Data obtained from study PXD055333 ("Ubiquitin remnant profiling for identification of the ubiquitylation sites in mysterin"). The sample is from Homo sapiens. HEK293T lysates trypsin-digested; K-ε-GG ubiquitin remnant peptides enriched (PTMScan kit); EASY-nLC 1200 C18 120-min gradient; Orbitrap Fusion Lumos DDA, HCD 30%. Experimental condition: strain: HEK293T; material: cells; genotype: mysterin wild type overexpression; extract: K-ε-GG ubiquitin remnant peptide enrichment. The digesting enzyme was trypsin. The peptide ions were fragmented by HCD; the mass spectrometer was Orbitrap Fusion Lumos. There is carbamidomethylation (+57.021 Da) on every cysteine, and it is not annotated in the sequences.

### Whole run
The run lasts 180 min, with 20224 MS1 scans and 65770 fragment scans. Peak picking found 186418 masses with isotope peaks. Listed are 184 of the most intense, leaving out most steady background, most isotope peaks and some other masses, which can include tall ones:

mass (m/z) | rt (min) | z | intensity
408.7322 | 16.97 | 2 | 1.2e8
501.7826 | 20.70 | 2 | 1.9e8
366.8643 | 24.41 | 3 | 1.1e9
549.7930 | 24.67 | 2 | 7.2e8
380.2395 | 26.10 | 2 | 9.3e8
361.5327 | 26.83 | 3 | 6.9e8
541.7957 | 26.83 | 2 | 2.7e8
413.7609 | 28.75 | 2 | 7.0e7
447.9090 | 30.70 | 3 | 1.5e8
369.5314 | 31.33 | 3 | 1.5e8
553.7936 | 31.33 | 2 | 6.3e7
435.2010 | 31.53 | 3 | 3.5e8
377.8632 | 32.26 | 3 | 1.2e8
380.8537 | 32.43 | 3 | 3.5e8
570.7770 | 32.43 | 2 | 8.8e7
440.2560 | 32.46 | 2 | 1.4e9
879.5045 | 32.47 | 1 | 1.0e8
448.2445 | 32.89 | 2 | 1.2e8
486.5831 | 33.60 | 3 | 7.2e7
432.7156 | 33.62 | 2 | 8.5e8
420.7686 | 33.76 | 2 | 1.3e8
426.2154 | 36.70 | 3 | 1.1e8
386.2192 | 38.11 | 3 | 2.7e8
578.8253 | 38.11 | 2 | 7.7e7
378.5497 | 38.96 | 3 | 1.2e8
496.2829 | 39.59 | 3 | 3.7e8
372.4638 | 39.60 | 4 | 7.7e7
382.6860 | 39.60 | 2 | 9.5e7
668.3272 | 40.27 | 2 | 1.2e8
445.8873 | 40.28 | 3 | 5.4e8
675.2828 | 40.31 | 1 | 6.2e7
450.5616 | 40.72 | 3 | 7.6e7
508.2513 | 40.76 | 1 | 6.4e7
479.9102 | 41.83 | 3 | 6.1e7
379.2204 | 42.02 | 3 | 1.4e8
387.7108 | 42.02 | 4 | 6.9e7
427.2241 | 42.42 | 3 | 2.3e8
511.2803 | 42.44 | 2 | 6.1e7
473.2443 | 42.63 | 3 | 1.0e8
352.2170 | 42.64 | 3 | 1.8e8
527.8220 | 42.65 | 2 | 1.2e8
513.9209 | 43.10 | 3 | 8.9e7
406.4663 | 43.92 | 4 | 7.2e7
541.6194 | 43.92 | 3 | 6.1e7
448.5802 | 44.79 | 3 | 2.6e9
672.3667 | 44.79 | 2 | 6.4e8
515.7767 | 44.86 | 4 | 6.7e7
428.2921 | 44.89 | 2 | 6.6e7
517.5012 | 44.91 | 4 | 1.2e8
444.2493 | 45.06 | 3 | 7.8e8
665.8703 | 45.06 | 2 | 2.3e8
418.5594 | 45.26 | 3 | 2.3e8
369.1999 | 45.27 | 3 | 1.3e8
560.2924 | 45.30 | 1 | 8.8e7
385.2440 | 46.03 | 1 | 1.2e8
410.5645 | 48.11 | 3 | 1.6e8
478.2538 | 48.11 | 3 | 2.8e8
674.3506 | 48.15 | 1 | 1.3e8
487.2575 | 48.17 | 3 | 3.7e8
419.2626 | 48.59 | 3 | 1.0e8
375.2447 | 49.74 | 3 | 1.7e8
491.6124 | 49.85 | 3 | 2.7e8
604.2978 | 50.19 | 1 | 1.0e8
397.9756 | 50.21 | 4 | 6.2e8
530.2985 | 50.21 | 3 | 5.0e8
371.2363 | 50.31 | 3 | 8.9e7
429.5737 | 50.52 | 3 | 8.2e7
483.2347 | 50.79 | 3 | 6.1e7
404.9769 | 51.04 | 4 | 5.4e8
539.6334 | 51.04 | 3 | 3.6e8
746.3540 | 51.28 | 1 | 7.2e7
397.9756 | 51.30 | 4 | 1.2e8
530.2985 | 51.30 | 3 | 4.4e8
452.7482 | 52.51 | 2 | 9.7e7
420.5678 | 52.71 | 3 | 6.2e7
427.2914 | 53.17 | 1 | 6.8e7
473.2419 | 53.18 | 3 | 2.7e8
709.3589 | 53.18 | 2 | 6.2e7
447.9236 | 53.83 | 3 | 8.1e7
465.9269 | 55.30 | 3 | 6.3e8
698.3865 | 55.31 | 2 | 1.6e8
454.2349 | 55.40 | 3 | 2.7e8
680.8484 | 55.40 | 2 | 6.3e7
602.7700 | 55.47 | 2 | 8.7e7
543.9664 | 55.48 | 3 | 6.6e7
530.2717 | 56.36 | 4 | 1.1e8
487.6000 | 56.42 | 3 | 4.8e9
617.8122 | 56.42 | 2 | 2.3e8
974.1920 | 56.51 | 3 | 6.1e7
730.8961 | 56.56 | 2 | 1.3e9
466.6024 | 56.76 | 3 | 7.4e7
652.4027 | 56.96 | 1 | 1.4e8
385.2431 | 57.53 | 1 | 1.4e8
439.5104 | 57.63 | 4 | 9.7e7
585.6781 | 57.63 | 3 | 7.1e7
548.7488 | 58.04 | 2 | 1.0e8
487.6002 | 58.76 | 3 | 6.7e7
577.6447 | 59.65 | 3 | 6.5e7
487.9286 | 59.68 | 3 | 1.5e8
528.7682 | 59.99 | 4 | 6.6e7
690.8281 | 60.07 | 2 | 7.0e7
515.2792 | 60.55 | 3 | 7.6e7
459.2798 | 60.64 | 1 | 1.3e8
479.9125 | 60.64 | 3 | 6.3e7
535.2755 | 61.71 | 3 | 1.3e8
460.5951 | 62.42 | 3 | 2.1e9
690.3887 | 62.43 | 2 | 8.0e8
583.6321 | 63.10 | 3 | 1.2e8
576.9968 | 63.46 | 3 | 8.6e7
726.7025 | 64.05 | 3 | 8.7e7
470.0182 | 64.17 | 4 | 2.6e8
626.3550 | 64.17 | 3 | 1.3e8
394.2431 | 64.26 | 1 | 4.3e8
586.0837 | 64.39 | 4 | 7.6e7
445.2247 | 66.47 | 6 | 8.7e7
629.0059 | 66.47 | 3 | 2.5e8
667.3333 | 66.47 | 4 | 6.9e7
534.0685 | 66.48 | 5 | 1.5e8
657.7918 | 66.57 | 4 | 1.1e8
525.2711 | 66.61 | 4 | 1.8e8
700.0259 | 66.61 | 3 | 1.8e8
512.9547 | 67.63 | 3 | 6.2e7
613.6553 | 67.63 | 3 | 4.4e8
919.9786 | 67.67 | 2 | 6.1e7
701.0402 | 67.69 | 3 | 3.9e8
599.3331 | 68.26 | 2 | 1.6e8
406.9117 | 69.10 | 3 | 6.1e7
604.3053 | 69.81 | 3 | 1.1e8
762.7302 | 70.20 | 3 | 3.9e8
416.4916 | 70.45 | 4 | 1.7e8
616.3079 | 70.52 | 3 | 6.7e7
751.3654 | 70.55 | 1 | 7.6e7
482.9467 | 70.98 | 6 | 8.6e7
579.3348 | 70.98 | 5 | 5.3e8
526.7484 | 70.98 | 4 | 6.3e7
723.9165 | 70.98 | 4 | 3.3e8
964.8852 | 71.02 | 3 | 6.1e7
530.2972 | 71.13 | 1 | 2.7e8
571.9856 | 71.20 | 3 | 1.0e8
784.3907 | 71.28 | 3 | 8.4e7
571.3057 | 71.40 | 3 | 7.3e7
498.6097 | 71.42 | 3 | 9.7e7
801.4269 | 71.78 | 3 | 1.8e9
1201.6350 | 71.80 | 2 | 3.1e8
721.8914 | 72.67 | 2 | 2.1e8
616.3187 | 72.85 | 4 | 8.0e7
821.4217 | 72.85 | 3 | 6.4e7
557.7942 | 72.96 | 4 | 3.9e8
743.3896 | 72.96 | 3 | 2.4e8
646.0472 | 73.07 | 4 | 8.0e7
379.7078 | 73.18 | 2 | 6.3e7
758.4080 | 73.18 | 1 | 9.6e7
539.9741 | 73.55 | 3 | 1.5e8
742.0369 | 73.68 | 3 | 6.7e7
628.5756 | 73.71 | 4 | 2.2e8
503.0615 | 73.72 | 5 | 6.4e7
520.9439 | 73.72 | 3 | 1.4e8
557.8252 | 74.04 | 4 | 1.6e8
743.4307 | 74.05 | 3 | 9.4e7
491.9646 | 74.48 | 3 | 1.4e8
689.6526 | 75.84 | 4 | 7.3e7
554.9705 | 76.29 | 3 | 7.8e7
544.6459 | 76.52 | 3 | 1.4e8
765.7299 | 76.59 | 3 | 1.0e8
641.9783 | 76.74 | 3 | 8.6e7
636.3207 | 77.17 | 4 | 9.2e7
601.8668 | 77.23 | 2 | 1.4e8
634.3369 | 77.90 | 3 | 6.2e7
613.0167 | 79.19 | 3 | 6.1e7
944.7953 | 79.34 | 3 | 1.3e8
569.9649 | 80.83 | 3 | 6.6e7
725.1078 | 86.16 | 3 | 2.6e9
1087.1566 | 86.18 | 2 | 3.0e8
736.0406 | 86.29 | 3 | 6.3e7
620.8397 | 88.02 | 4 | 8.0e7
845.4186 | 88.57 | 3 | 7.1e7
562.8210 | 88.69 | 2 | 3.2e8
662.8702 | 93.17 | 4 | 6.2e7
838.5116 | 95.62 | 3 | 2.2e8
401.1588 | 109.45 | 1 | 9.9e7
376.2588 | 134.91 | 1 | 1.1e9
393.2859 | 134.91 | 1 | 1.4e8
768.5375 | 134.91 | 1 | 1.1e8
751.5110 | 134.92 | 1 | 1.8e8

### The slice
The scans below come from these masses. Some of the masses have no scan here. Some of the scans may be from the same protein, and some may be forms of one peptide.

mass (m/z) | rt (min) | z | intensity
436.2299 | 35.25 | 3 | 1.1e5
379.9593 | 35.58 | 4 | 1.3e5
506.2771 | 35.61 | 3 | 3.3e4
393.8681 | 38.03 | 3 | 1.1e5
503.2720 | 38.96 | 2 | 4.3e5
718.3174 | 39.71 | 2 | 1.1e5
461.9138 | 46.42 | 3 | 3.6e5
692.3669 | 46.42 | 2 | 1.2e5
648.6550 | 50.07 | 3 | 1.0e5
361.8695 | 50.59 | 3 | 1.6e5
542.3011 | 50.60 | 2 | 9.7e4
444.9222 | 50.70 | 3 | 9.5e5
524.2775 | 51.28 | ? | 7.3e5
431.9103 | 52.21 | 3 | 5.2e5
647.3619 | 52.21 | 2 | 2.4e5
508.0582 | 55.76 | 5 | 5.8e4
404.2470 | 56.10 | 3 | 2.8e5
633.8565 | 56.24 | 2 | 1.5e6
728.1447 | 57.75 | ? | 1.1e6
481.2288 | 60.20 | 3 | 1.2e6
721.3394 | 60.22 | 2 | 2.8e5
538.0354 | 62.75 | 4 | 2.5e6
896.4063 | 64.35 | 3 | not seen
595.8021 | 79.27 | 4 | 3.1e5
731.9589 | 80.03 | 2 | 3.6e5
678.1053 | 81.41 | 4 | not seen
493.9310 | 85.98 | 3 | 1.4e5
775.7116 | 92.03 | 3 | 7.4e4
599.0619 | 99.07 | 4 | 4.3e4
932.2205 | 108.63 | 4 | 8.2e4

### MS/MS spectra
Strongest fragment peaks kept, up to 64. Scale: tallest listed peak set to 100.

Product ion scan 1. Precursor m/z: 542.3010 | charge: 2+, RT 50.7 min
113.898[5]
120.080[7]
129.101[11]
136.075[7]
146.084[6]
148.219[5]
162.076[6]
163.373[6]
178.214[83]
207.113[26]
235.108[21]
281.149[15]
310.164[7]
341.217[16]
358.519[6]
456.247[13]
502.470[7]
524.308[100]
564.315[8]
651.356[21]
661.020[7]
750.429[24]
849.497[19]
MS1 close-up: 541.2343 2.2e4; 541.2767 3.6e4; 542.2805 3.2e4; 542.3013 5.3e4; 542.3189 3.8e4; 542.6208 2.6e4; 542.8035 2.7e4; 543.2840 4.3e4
Rank 1: SFVVSK(gg)FR (very strong, 99%)
Marked peaks:
- F immonium, 120.080
- a2, 207.113
- b2, 235.108
- y3, 564.315
- y4, 651.356
- y5, 750.429
- y6, 849.497

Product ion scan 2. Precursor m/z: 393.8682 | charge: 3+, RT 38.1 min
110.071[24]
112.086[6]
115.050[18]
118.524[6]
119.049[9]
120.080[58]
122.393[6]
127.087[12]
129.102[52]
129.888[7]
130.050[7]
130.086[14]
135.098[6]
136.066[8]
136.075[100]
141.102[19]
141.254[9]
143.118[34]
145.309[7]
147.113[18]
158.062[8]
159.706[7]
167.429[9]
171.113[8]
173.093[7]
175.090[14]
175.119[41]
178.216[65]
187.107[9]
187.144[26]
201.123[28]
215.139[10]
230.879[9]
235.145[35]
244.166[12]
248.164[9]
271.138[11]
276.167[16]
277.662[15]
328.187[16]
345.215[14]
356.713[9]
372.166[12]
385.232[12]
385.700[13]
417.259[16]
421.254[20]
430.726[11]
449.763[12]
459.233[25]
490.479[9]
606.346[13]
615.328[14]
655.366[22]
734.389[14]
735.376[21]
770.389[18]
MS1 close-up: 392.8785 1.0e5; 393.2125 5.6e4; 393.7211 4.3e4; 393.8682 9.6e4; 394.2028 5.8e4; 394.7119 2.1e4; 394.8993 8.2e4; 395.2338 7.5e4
Rank 1: YVFDTHK(gg)R (very strong, 99%)
Marked peaks:
- H immonium, 110.071
- R-NH3 immonium, 112.086
- F immonium, 120.080
- Y immonium, 136.075
- y1, 175.119
- a2, 235.145
- y3^2+, 277.662
- y4^2+, 328.187
- y5^2+, 385.700
- y2, 417.259
- y6^2+, 459.233
- y4, 655.366
- y5, 770.389

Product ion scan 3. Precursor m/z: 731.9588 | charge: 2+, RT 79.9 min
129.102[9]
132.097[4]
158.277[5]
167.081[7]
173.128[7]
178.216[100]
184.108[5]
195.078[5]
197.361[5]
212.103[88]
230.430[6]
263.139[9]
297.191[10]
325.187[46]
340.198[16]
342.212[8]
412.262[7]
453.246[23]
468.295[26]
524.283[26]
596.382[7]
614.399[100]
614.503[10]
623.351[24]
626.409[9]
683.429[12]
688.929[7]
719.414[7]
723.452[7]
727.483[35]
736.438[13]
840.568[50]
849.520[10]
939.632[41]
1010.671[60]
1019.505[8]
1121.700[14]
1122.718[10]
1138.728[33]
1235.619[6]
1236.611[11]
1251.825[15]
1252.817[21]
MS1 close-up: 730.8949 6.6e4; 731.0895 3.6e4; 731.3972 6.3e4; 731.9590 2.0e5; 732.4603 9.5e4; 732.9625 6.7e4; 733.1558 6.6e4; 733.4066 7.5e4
Rank 1: unidentified

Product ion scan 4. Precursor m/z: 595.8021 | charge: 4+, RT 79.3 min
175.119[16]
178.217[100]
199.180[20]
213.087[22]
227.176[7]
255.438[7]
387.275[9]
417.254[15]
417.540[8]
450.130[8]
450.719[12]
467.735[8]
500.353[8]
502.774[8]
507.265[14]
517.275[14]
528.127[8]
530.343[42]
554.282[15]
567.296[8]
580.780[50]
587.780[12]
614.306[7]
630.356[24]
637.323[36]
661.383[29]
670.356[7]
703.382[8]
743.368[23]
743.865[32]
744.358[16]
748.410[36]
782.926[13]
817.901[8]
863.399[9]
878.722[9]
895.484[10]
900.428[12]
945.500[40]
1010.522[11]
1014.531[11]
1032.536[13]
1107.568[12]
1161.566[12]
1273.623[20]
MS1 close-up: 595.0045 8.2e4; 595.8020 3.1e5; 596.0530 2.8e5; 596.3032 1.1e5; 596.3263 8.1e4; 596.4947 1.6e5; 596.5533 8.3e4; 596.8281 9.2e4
Rank 1: (ac)-AFPHRPDAPELPDFSMLK(gg)R (very strong, 99%)
Marked peaks:
- y1, 175.119
- int. PD, 213.087
- y2, 417.254
- b8^2+, 467.735
- y3, 530.343
- y8^2+, 554.282
- b10^2+, 580.780
- b11^2+, 637.323
- y4, 661.383
- b13^2+, 743.368
- b13^2+ isotope, 743.865
- y5, 748.410
- b7, 863.399
- y6, 895.484
- y7, 1010.522
- y8, 1107.568
- b11, 1273.623

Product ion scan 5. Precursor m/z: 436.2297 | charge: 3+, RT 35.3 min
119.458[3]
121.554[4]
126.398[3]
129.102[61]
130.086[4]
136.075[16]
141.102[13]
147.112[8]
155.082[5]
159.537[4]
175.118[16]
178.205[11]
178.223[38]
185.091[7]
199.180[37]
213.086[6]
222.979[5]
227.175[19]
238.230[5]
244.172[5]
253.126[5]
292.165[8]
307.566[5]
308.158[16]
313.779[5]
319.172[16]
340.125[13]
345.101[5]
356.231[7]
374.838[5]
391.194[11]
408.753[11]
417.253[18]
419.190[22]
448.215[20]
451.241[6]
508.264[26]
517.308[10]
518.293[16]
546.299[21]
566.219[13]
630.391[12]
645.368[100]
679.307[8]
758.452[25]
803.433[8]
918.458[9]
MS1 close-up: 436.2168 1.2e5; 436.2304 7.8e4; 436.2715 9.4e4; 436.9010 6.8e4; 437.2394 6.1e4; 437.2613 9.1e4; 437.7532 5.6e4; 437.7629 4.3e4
Rank 1: YKPDLK(gg)EGSR (very strong, 99%)
Marked peaks:
- Y immonium, 136.075
- y1, 175.118
- b2, 292.165
- y3, 319.172
- y4, 448.215
- y8^2+, 508.264
- y6, 803.433
- y7, 918.458

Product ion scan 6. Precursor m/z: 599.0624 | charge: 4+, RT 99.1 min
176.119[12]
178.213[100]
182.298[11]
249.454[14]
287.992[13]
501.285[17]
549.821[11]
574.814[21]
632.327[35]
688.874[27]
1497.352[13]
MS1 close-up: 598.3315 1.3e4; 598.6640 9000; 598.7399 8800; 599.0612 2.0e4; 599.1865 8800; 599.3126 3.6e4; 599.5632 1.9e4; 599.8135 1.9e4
Rank 1: K(gg)FDLGQDVIDFTGHALALYR (weak, 60%); else anything else (weak, 40%)
Marked peaks:
- y9^2+, 501.285
- y10^2+, 574.814
- y11^2+, 632.327
- y12^2+, 688.874

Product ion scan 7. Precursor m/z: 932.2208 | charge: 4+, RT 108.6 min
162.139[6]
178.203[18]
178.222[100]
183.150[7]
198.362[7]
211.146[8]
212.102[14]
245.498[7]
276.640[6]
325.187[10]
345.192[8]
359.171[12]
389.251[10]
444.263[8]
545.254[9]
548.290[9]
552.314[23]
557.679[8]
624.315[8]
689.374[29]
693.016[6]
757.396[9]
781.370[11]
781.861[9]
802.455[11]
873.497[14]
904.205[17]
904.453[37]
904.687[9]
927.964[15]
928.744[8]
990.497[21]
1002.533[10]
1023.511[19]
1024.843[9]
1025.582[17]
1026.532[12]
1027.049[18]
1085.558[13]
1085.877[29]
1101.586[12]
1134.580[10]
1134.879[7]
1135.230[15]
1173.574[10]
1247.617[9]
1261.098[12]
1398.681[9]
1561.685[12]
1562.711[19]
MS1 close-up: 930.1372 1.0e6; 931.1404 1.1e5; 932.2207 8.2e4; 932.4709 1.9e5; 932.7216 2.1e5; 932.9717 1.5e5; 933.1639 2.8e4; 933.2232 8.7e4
Rank 1: IPNFWVTTFVNHPQVSALLGEEDEEALHYLTR (strong, 90%)
Marked peaks:
- a2, 183.150
- b2, 211.146
- b3, 325.187
- y5^2+, 345.192
- int. PNF, 359.171
- y3, 389.251
- int. PNFW, 545.254
- y4, 552.314
- y5, 689.374
- b6, 757.396
- y13^2+, 781.370
- y6, 802.455
- y7, 873.497
- precursor-NH3^4+, 927.964
- y26^3+, 990.497
- y8, 1002.533
- y27^3+, 1023.511
- b18^2+, 1026.532
- y28^3+, 1085.558
- y29^3+, 1134.580
- y22^2+, 1261.098
- y13, 1561.685

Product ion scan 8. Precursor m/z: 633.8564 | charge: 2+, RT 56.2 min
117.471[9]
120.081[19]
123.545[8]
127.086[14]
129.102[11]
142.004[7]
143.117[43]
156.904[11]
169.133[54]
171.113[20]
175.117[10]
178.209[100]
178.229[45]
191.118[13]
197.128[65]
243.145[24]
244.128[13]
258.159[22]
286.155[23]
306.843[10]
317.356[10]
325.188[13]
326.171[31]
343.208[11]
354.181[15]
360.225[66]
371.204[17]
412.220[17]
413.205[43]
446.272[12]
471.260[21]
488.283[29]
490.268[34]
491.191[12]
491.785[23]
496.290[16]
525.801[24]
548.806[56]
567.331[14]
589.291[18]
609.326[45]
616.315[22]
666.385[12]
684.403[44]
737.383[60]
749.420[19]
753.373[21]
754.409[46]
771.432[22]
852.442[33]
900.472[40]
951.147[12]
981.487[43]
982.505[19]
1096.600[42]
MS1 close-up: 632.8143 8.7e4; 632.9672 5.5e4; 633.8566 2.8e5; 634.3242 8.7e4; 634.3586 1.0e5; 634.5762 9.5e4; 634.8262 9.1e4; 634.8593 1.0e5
Rank 1: AVPVESPVQK(gg)V (very strong, 99%)
Marked peaks:
- a2, 143.117
- b2, 171.113
- int. PVQ, 325.188
- int. PVE, 326.171
- y2, 360.225
- int. SPVQ, 412.220
- int. PVES, 413.205
- y3-NH3, 471.260
- y3, 488.283
- y9^2+, 548.806
- int. PVESPV, 609.326
- y5, 684.403
- y6-NH3, 754.409
- y6, 771.432
- y7, 900.472
- y8-NH3, 982.505
- y9, 1096.600

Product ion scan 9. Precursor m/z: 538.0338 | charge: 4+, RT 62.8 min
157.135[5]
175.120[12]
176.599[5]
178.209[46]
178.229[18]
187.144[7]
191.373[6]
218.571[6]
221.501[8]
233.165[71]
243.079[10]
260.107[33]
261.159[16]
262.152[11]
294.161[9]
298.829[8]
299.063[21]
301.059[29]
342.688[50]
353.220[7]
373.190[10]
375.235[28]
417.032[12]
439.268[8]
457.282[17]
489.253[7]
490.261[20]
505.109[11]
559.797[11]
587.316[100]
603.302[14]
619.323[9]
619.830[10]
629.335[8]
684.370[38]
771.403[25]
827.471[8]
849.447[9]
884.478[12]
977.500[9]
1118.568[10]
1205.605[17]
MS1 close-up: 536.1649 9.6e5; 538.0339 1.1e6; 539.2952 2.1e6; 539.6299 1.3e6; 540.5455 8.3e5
Rank 1: DMDSGTVLFEIKKPPVSER isolated at M+1 (very weak, 35%); else anything else (moderate, 65%)
Marked peaks:
- y1, 175.120
- y5^2+, 294.161
- y6^2+, 342.688
- y4, 490.261
- y5, 587.316
- y6, 684.370

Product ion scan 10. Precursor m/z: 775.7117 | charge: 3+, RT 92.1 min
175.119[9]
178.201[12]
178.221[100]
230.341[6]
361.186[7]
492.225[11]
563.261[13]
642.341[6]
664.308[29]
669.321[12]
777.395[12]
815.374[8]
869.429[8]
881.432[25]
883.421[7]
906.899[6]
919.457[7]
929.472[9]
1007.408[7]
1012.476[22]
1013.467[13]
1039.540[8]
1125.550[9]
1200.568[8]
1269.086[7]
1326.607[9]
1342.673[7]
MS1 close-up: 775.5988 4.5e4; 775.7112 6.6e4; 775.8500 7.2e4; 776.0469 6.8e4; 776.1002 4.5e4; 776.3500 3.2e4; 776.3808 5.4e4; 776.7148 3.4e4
Rank 1: VPSTETEALASNLMGMFEK(gg)R (strong, 90%)
Marked peaks:
- y1, 175.119
- b8, 815.374
- y6, 881.432
- y7, 1012.476
- y8, 1125.550
- b12, 1200.568
- y10, 1326.607

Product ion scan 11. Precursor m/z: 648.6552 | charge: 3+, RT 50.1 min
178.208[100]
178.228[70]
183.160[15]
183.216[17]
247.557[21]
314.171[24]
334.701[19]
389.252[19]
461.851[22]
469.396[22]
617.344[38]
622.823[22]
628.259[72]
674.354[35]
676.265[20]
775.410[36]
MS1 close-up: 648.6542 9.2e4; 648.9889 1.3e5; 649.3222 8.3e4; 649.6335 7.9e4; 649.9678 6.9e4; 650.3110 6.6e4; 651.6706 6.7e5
Rank 1: SGQGDALASGPVETGPMK(gg)K (moderate, 75%); else SGQGDALASGPVETGPMKK(gg) (very weak, 15%)
Localization is not certain.
Marked peaks (top candidate):
- y2, 389.252
- y4, 617.344
- y11^2+, 622.823
- y5, 674.354
- y6, 775.410

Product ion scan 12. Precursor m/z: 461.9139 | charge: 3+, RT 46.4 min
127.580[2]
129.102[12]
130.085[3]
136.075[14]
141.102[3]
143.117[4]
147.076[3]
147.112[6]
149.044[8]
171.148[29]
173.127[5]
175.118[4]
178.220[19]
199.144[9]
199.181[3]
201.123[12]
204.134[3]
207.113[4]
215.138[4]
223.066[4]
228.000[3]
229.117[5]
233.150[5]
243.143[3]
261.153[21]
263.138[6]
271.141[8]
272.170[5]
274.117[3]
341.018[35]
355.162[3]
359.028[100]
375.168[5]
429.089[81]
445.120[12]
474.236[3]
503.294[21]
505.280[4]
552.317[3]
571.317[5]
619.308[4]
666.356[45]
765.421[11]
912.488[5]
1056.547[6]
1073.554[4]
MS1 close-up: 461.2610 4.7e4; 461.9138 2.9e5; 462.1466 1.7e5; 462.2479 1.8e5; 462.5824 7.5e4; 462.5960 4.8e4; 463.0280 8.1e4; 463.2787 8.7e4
Rank 1: VVEGSFVYK(gg)GGK (very strong, 99%)
Marked peaks:
- y1-H2O, 129.102
- y1-NH3, 130.085
- Y immonium, 136.075
- y1, 147.112
- a2, 171.148
- b2, 199.144
- y2, 204.134
- y3-H2O, 243.143
- y3, 261.153
- y4, 503.294
- int. VYK(gg), 505.280
- b6, 619.308
- y5, 666.356
- y6, 765.421
- y7, 912.488
- y9, 1056.547

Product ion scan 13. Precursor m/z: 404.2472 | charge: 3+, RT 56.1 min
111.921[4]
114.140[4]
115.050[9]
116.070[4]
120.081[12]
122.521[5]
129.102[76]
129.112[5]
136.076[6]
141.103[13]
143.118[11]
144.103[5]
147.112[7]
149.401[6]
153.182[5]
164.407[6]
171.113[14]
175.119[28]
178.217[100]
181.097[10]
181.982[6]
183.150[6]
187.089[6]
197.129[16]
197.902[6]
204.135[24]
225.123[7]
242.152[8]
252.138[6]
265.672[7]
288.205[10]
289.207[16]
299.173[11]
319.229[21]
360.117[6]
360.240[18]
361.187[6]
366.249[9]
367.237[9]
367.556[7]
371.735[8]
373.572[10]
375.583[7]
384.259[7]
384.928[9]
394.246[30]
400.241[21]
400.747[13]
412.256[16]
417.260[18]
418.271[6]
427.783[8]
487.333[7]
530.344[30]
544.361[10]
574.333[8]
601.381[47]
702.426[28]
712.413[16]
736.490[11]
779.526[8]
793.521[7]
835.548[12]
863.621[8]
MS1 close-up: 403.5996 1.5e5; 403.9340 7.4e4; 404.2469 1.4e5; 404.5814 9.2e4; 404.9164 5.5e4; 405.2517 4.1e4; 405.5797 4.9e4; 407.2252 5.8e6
Rank 1: QLGLPTALK(gg)R (very strong, 99%)
Marked peaks:
- R immonium, 129.112
- y1, 175.119
- b2-NH3, 225.123
- b2, 242.152
- y3^2+, 265.672
- b3, 299.173
- a4, 384.259
- b4-H2O, 394.246
- y6^2+, 400.241
- b4, 412.256
- y2, 417.260
- y3, 530.344
- y4, 601.381
- y5, 702.426

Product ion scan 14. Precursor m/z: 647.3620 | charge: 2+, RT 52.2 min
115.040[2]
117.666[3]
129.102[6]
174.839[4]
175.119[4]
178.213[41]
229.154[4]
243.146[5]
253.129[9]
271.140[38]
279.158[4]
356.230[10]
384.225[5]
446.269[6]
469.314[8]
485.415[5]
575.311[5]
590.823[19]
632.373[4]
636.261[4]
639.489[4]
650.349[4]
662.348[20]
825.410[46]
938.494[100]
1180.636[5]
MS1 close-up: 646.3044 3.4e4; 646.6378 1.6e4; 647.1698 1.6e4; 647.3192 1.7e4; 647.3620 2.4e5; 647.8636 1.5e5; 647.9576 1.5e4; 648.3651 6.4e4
Rank 1: IK(gg)LYSESLAR (very strong, 99%)
Marked peaks:
- y1, 175.119
- y5-H2O^2+, 279.158
- b2, 356.230
- y4, 446.269
- b3, 469.314
- y5, 575.311
- y9^2+, 590.823
- b4, 632.373
- y6, 662.348
- y7, 825.410
- y8, 938.494
- y9, 1180.636

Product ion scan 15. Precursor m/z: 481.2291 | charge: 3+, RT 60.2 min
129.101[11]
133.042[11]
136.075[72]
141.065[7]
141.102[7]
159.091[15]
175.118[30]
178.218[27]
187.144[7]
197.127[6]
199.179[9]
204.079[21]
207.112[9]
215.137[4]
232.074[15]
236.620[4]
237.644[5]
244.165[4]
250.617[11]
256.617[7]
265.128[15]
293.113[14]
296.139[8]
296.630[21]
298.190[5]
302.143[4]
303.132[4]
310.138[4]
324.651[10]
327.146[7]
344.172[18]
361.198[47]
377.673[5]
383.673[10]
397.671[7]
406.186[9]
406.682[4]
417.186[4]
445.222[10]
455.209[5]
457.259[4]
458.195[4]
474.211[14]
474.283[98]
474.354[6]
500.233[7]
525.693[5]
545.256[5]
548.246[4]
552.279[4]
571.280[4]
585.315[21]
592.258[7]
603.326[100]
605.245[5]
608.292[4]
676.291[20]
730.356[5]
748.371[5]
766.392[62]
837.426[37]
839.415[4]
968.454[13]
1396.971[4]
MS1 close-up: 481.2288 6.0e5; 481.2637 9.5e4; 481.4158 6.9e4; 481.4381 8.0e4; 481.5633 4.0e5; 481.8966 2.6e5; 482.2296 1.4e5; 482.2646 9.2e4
Rank 1: CAK(gg)MAYELWR (very strong, 99%)
Marked peaks:
- a1, 133.042
- Y immonium, 136.075
- W immonium, 159.091
- y1, 175.118
- a2, 204.079
- b2, 232.074
- y3^2+, 237.644
- int. YE, 293.113
- b4^2+, 303.132
- y2-NH3, 344.172
- y2, 361.198
- int. AK(gg)M, 445.222
- y3-NH3, 457.259
- b3, 474.211
- y3, 474.283
- y4-H2O, 585.315
- y4, 603.326
- b4, 605.245
- b5, 676.291
- y5-H2O, 748.371
- y5, 766.392
- y6, 837.426
- y7, 968.454

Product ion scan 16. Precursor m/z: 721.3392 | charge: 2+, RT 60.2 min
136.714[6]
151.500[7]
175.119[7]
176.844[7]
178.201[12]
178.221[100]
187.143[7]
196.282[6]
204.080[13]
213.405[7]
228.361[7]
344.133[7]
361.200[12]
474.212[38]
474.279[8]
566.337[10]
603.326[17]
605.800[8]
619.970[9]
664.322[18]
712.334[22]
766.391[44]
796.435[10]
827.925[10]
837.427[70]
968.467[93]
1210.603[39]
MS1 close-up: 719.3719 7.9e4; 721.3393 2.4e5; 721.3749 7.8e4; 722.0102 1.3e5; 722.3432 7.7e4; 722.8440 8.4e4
Same neutral mass as scan 15, in a different charge state and at about the same time. The peaks in common include that scan's b3, y1, y2, y3, y4, y5, y6 and y7.
Rank 1: CAK(gg)MAYELWR (very strong, 99%)
Marked peaks:
- y1, 175.119
- a2, 204.080
- y2, 361.200
- b3, 474.212
- y3, 474.279
- y4, 603.326
- y8^2+, 605.800
- precursor-H2O^2+, 712.334
- y5, 766.391
- y6, 837.427
- y7, 968.467
- y8, 1210.603

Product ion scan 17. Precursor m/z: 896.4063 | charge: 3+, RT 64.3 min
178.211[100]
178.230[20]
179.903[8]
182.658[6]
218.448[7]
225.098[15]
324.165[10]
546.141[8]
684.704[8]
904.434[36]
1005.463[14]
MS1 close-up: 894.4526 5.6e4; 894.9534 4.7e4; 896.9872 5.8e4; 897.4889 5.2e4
Rank 1: SHVYSLEGQDCK(gg)YTPMFGPEAR isolated at M+1 (weak, 60%); else anything else (weak, 40%)
Marked peaks:
- b2, 225.098
- b3, 324.165
- y8, 904.434
- y9, 1005.463

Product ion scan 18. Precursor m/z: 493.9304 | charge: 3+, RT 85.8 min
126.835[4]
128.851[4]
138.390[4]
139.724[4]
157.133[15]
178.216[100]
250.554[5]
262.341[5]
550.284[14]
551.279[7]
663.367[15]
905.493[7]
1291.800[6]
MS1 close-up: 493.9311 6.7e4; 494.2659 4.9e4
Rank 1: ALGDAFK(gg)LFMPR (strong, 90%)
Marked peaks:
- a2, 157.133
- y4, 550.284
- y5, 663.367
- y6, 905.493

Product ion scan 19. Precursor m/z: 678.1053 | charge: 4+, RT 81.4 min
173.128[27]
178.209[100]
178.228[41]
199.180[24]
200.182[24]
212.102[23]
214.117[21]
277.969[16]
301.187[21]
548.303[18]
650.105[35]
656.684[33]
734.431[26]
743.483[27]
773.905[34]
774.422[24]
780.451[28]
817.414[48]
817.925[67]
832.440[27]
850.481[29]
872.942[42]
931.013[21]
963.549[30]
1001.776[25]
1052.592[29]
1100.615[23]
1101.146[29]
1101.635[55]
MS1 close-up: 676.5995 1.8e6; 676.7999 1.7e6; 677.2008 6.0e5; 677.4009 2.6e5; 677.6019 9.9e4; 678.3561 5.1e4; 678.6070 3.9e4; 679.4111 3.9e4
Rank 1: SLK(gg)TQYLQSYGPEHLLTFSNLR (weak, 60%); else anything else (weak, 40%)
Marked peaks:
- a2, 173.128
- y13^2+, 773.905
- y14^2+, 817.414
- y7, 850.481
- y15-NH3^2+, 872.942
- y8, 963.549
- y9, 1100.615

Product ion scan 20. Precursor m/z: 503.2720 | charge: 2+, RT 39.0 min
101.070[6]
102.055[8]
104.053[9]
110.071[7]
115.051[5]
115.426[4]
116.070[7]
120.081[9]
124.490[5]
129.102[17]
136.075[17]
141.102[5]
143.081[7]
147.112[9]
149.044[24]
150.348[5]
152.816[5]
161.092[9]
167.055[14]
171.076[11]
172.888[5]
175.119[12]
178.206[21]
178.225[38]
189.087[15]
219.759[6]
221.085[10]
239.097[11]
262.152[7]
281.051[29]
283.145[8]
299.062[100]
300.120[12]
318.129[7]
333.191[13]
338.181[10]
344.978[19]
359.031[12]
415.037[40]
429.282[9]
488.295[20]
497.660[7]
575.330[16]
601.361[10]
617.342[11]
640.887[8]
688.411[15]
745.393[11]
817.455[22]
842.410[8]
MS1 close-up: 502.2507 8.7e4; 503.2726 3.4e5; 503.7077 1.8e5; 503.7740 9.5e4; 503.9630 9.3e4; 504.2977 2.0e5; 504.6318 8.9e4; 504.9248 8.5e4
Rank 1: STEIK(gg)WK (very strong, 98%)
Marked peaks:
- E immonium, 102.055
- y1-H2O, 129.102
- y1, 147.112
- a2, 161.092
- b2-H2O, 171.076
- b2, 189.087
- b3-H2O, 300.120
- b3, 318.129
- y2, 333.191
- y3, 575.330
- y4, 688.411
- y5, 817.455
- b6-NH3, 842.410

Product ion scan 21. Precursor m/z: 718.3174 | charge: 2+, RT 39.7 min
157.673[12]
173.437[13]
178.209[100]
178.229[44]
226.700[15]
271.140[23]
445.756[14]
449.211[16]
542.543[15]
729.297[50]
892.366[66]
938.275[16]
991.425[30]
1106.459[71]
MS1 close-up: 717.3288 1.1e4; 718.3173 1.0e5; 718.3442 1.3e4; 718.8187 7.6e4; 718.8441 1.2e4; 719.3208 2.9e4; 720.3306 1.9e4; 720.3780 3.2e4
Rank 1: SK(gg)DVYGYSSCR (strong, 90%)
Marked peaks:
- y6, 729.297
- y7, 892.366
- y8, 991.425
- y9, 1106.459

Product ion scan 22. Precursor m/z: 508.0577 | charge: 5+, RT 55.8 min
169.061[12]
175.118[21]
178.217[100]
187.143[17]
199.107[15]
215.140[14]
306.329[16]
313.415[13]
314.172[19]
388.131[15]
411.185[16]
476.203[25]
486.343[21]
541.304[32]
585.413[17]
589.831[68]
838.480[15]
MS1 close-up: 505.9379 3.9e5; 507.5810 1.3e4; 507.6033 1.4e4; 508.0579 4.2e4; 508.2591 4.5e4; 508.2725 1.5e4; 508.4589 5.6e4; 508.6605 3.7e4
Rank 1: MQSPHAK(gg)ESFTPTEEHVLVVR (strong, 90%)
Marked peaks:
- y1, 175.118
- y4, 486.343
- y9^2+, 541.304
- y5, 585.413
- y10^2+, 589.831

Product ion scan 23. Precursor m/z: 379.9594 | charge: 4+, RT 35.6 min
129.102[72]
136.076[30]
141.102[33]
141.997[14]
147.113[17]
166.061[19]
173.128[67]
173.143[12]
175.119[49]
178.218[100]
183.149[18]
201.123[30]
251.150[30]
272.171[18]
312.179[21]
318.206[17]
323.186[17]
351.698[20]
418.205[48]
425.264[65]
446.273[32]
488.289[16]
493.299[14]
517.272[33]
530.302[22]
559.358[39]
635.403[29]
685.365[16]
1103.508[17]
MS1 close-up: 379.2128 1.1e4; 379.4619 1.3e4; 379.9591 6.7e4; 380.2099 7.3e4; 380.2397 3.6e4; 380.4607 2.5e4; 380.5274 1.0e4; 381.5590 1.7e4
Rank 1: LHQCK(gg)TPIIHR (very strong, 99%)
Marked peaks:
- y1, 175.119
- b2, 251.150
- y2, 312.179
- y5^2+, 318.206
- y3, 425.264
- y5, 635.403

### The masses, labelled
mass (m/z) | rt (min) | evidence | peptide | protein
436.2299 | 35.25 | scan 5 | YKPDLK(gg)EGSR | SON
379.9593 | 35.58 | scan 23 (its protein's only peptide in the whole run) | LHQCK(gg)TPIIHR | AAK1 (or a close relative) (rests on one peptide)
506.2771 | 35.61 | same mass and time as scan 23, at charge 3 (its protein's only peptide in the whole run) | LHQCK(gg)TPIIHR | AAK1 (or a close relative) (rests on one peptide)
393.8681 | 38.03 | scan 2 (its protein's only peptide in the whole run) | YVFDTHK(gg)R | EEFSEC (rests on one peptide)
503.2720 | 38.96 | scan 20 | STEIK(gg)WK | SET
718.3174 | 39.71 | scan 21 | SK(gg)DVYGYSSCR | CCDC71L
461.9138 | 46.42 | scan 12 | VVEGSFVYK(gg)GGK | GDI1
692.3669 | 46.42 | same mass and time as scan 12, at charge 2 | VVEGSFVYK(gg)GGK | GDI1
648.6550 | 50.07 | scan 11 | SGQGDALASGPVETGPMK(gg)K (site uncertain) | MTOR
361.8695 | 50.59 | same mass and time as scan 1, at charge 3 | SFVVSK(gg)FR | SON
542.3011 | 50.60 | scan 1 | SFVVSK(gg)FR | SON
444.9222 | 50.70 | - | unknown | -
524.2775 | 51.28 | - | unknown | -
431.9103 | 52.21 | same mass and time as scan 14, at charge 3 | IK(gg)LYSESLAR | GDI1 (or a close relative)
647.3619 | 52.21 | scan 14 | IK(gg)LYSESLAR | GDI1 (or a close relative)
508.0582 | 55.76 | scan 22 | MQSPHAK(gg)ESFTPTEEHVLVVR | a variant or close relative of SMPD4
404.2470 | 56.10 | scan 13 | QLGLPTALK(gg)R | MRTO4
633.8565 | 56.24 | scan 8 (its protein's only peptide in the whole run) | AVPVESPVQK(gg)V | SLC35B2 (rests on one peptide)
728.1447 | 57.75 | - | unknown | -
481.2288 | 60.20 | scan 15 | CAK(gg)MAYELWR | VPS33B
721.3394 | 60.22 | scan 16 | CAK(gg)MAYELWR | VPS33B
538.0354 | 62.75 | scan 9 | DMDSGTVLFEIKKPPVSER isolated at M+1 (only a guess) | -
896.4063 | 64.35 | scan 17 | SHVYSLEGQDCK(gg)YTPMFGPEAR isolated at M+1 (uncertain) | SMPD4, if the peptide is right
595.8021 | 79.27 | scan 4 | (ac)-AFPHRPDAPELPDFSMLK(gg)R | VPS33B
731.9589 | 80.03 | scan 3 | unknown | -
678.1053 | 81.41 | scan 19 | SLK(gg)TQYLQSYGPEHLLTFSNLR (uncertain) | VPS33B, if the peptide is right
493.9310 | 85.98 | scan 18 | ALGDAFK(gg)LFMPR | CCDC71L
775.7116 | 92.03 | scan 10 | VPSTETEALASNLMGMFEK(gg)R | GDI1
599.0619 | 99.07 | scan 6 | K(gg)FDLGQDVIDFTGHALALYR (uncertain) | GDI1 (or a close relative), if the peptide is right
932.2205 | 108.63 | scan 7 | IPNFWVTTFVNHPQVSALLGEEDEEALHYLTR | SET

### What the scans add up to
- Scans 1 and 5: 2 peptides of Protein SON (SON, P18583). These scans cover residues 11-18 and 79-88 of its 2426 residues.
- Scans 4, 15 and 16: 2 peptides of Vacuolar protein sorting-associated protein 33B (VPS33B, Q9H267). These scans cover residues 2-20 and 199-208 of its 617 residues. Scan 19 may belong here too.
- Scans 7 and 20: 2 peptides of Protein SET (SET, Q01105). These scans cover residues 91-122 and 168-174 of its 290 residues.
- Scans 10, 12 and 14: 3 peptides of Rab GDP dissociation inhibitor alpha (GDI1, P31150). These scans cover residues 104-115, 119-138 and 209-218 of its 447 residues. 1 of the peptides could also come from a close relative. Scan 6 may belong here too.
- Scans 18 and 21: 2 peptides of Coiled-coil domain-containing protein 71L (CCDC71L, Q8N9Z2). These scans cover residues 55-66 and 95-105 of its 235 residues.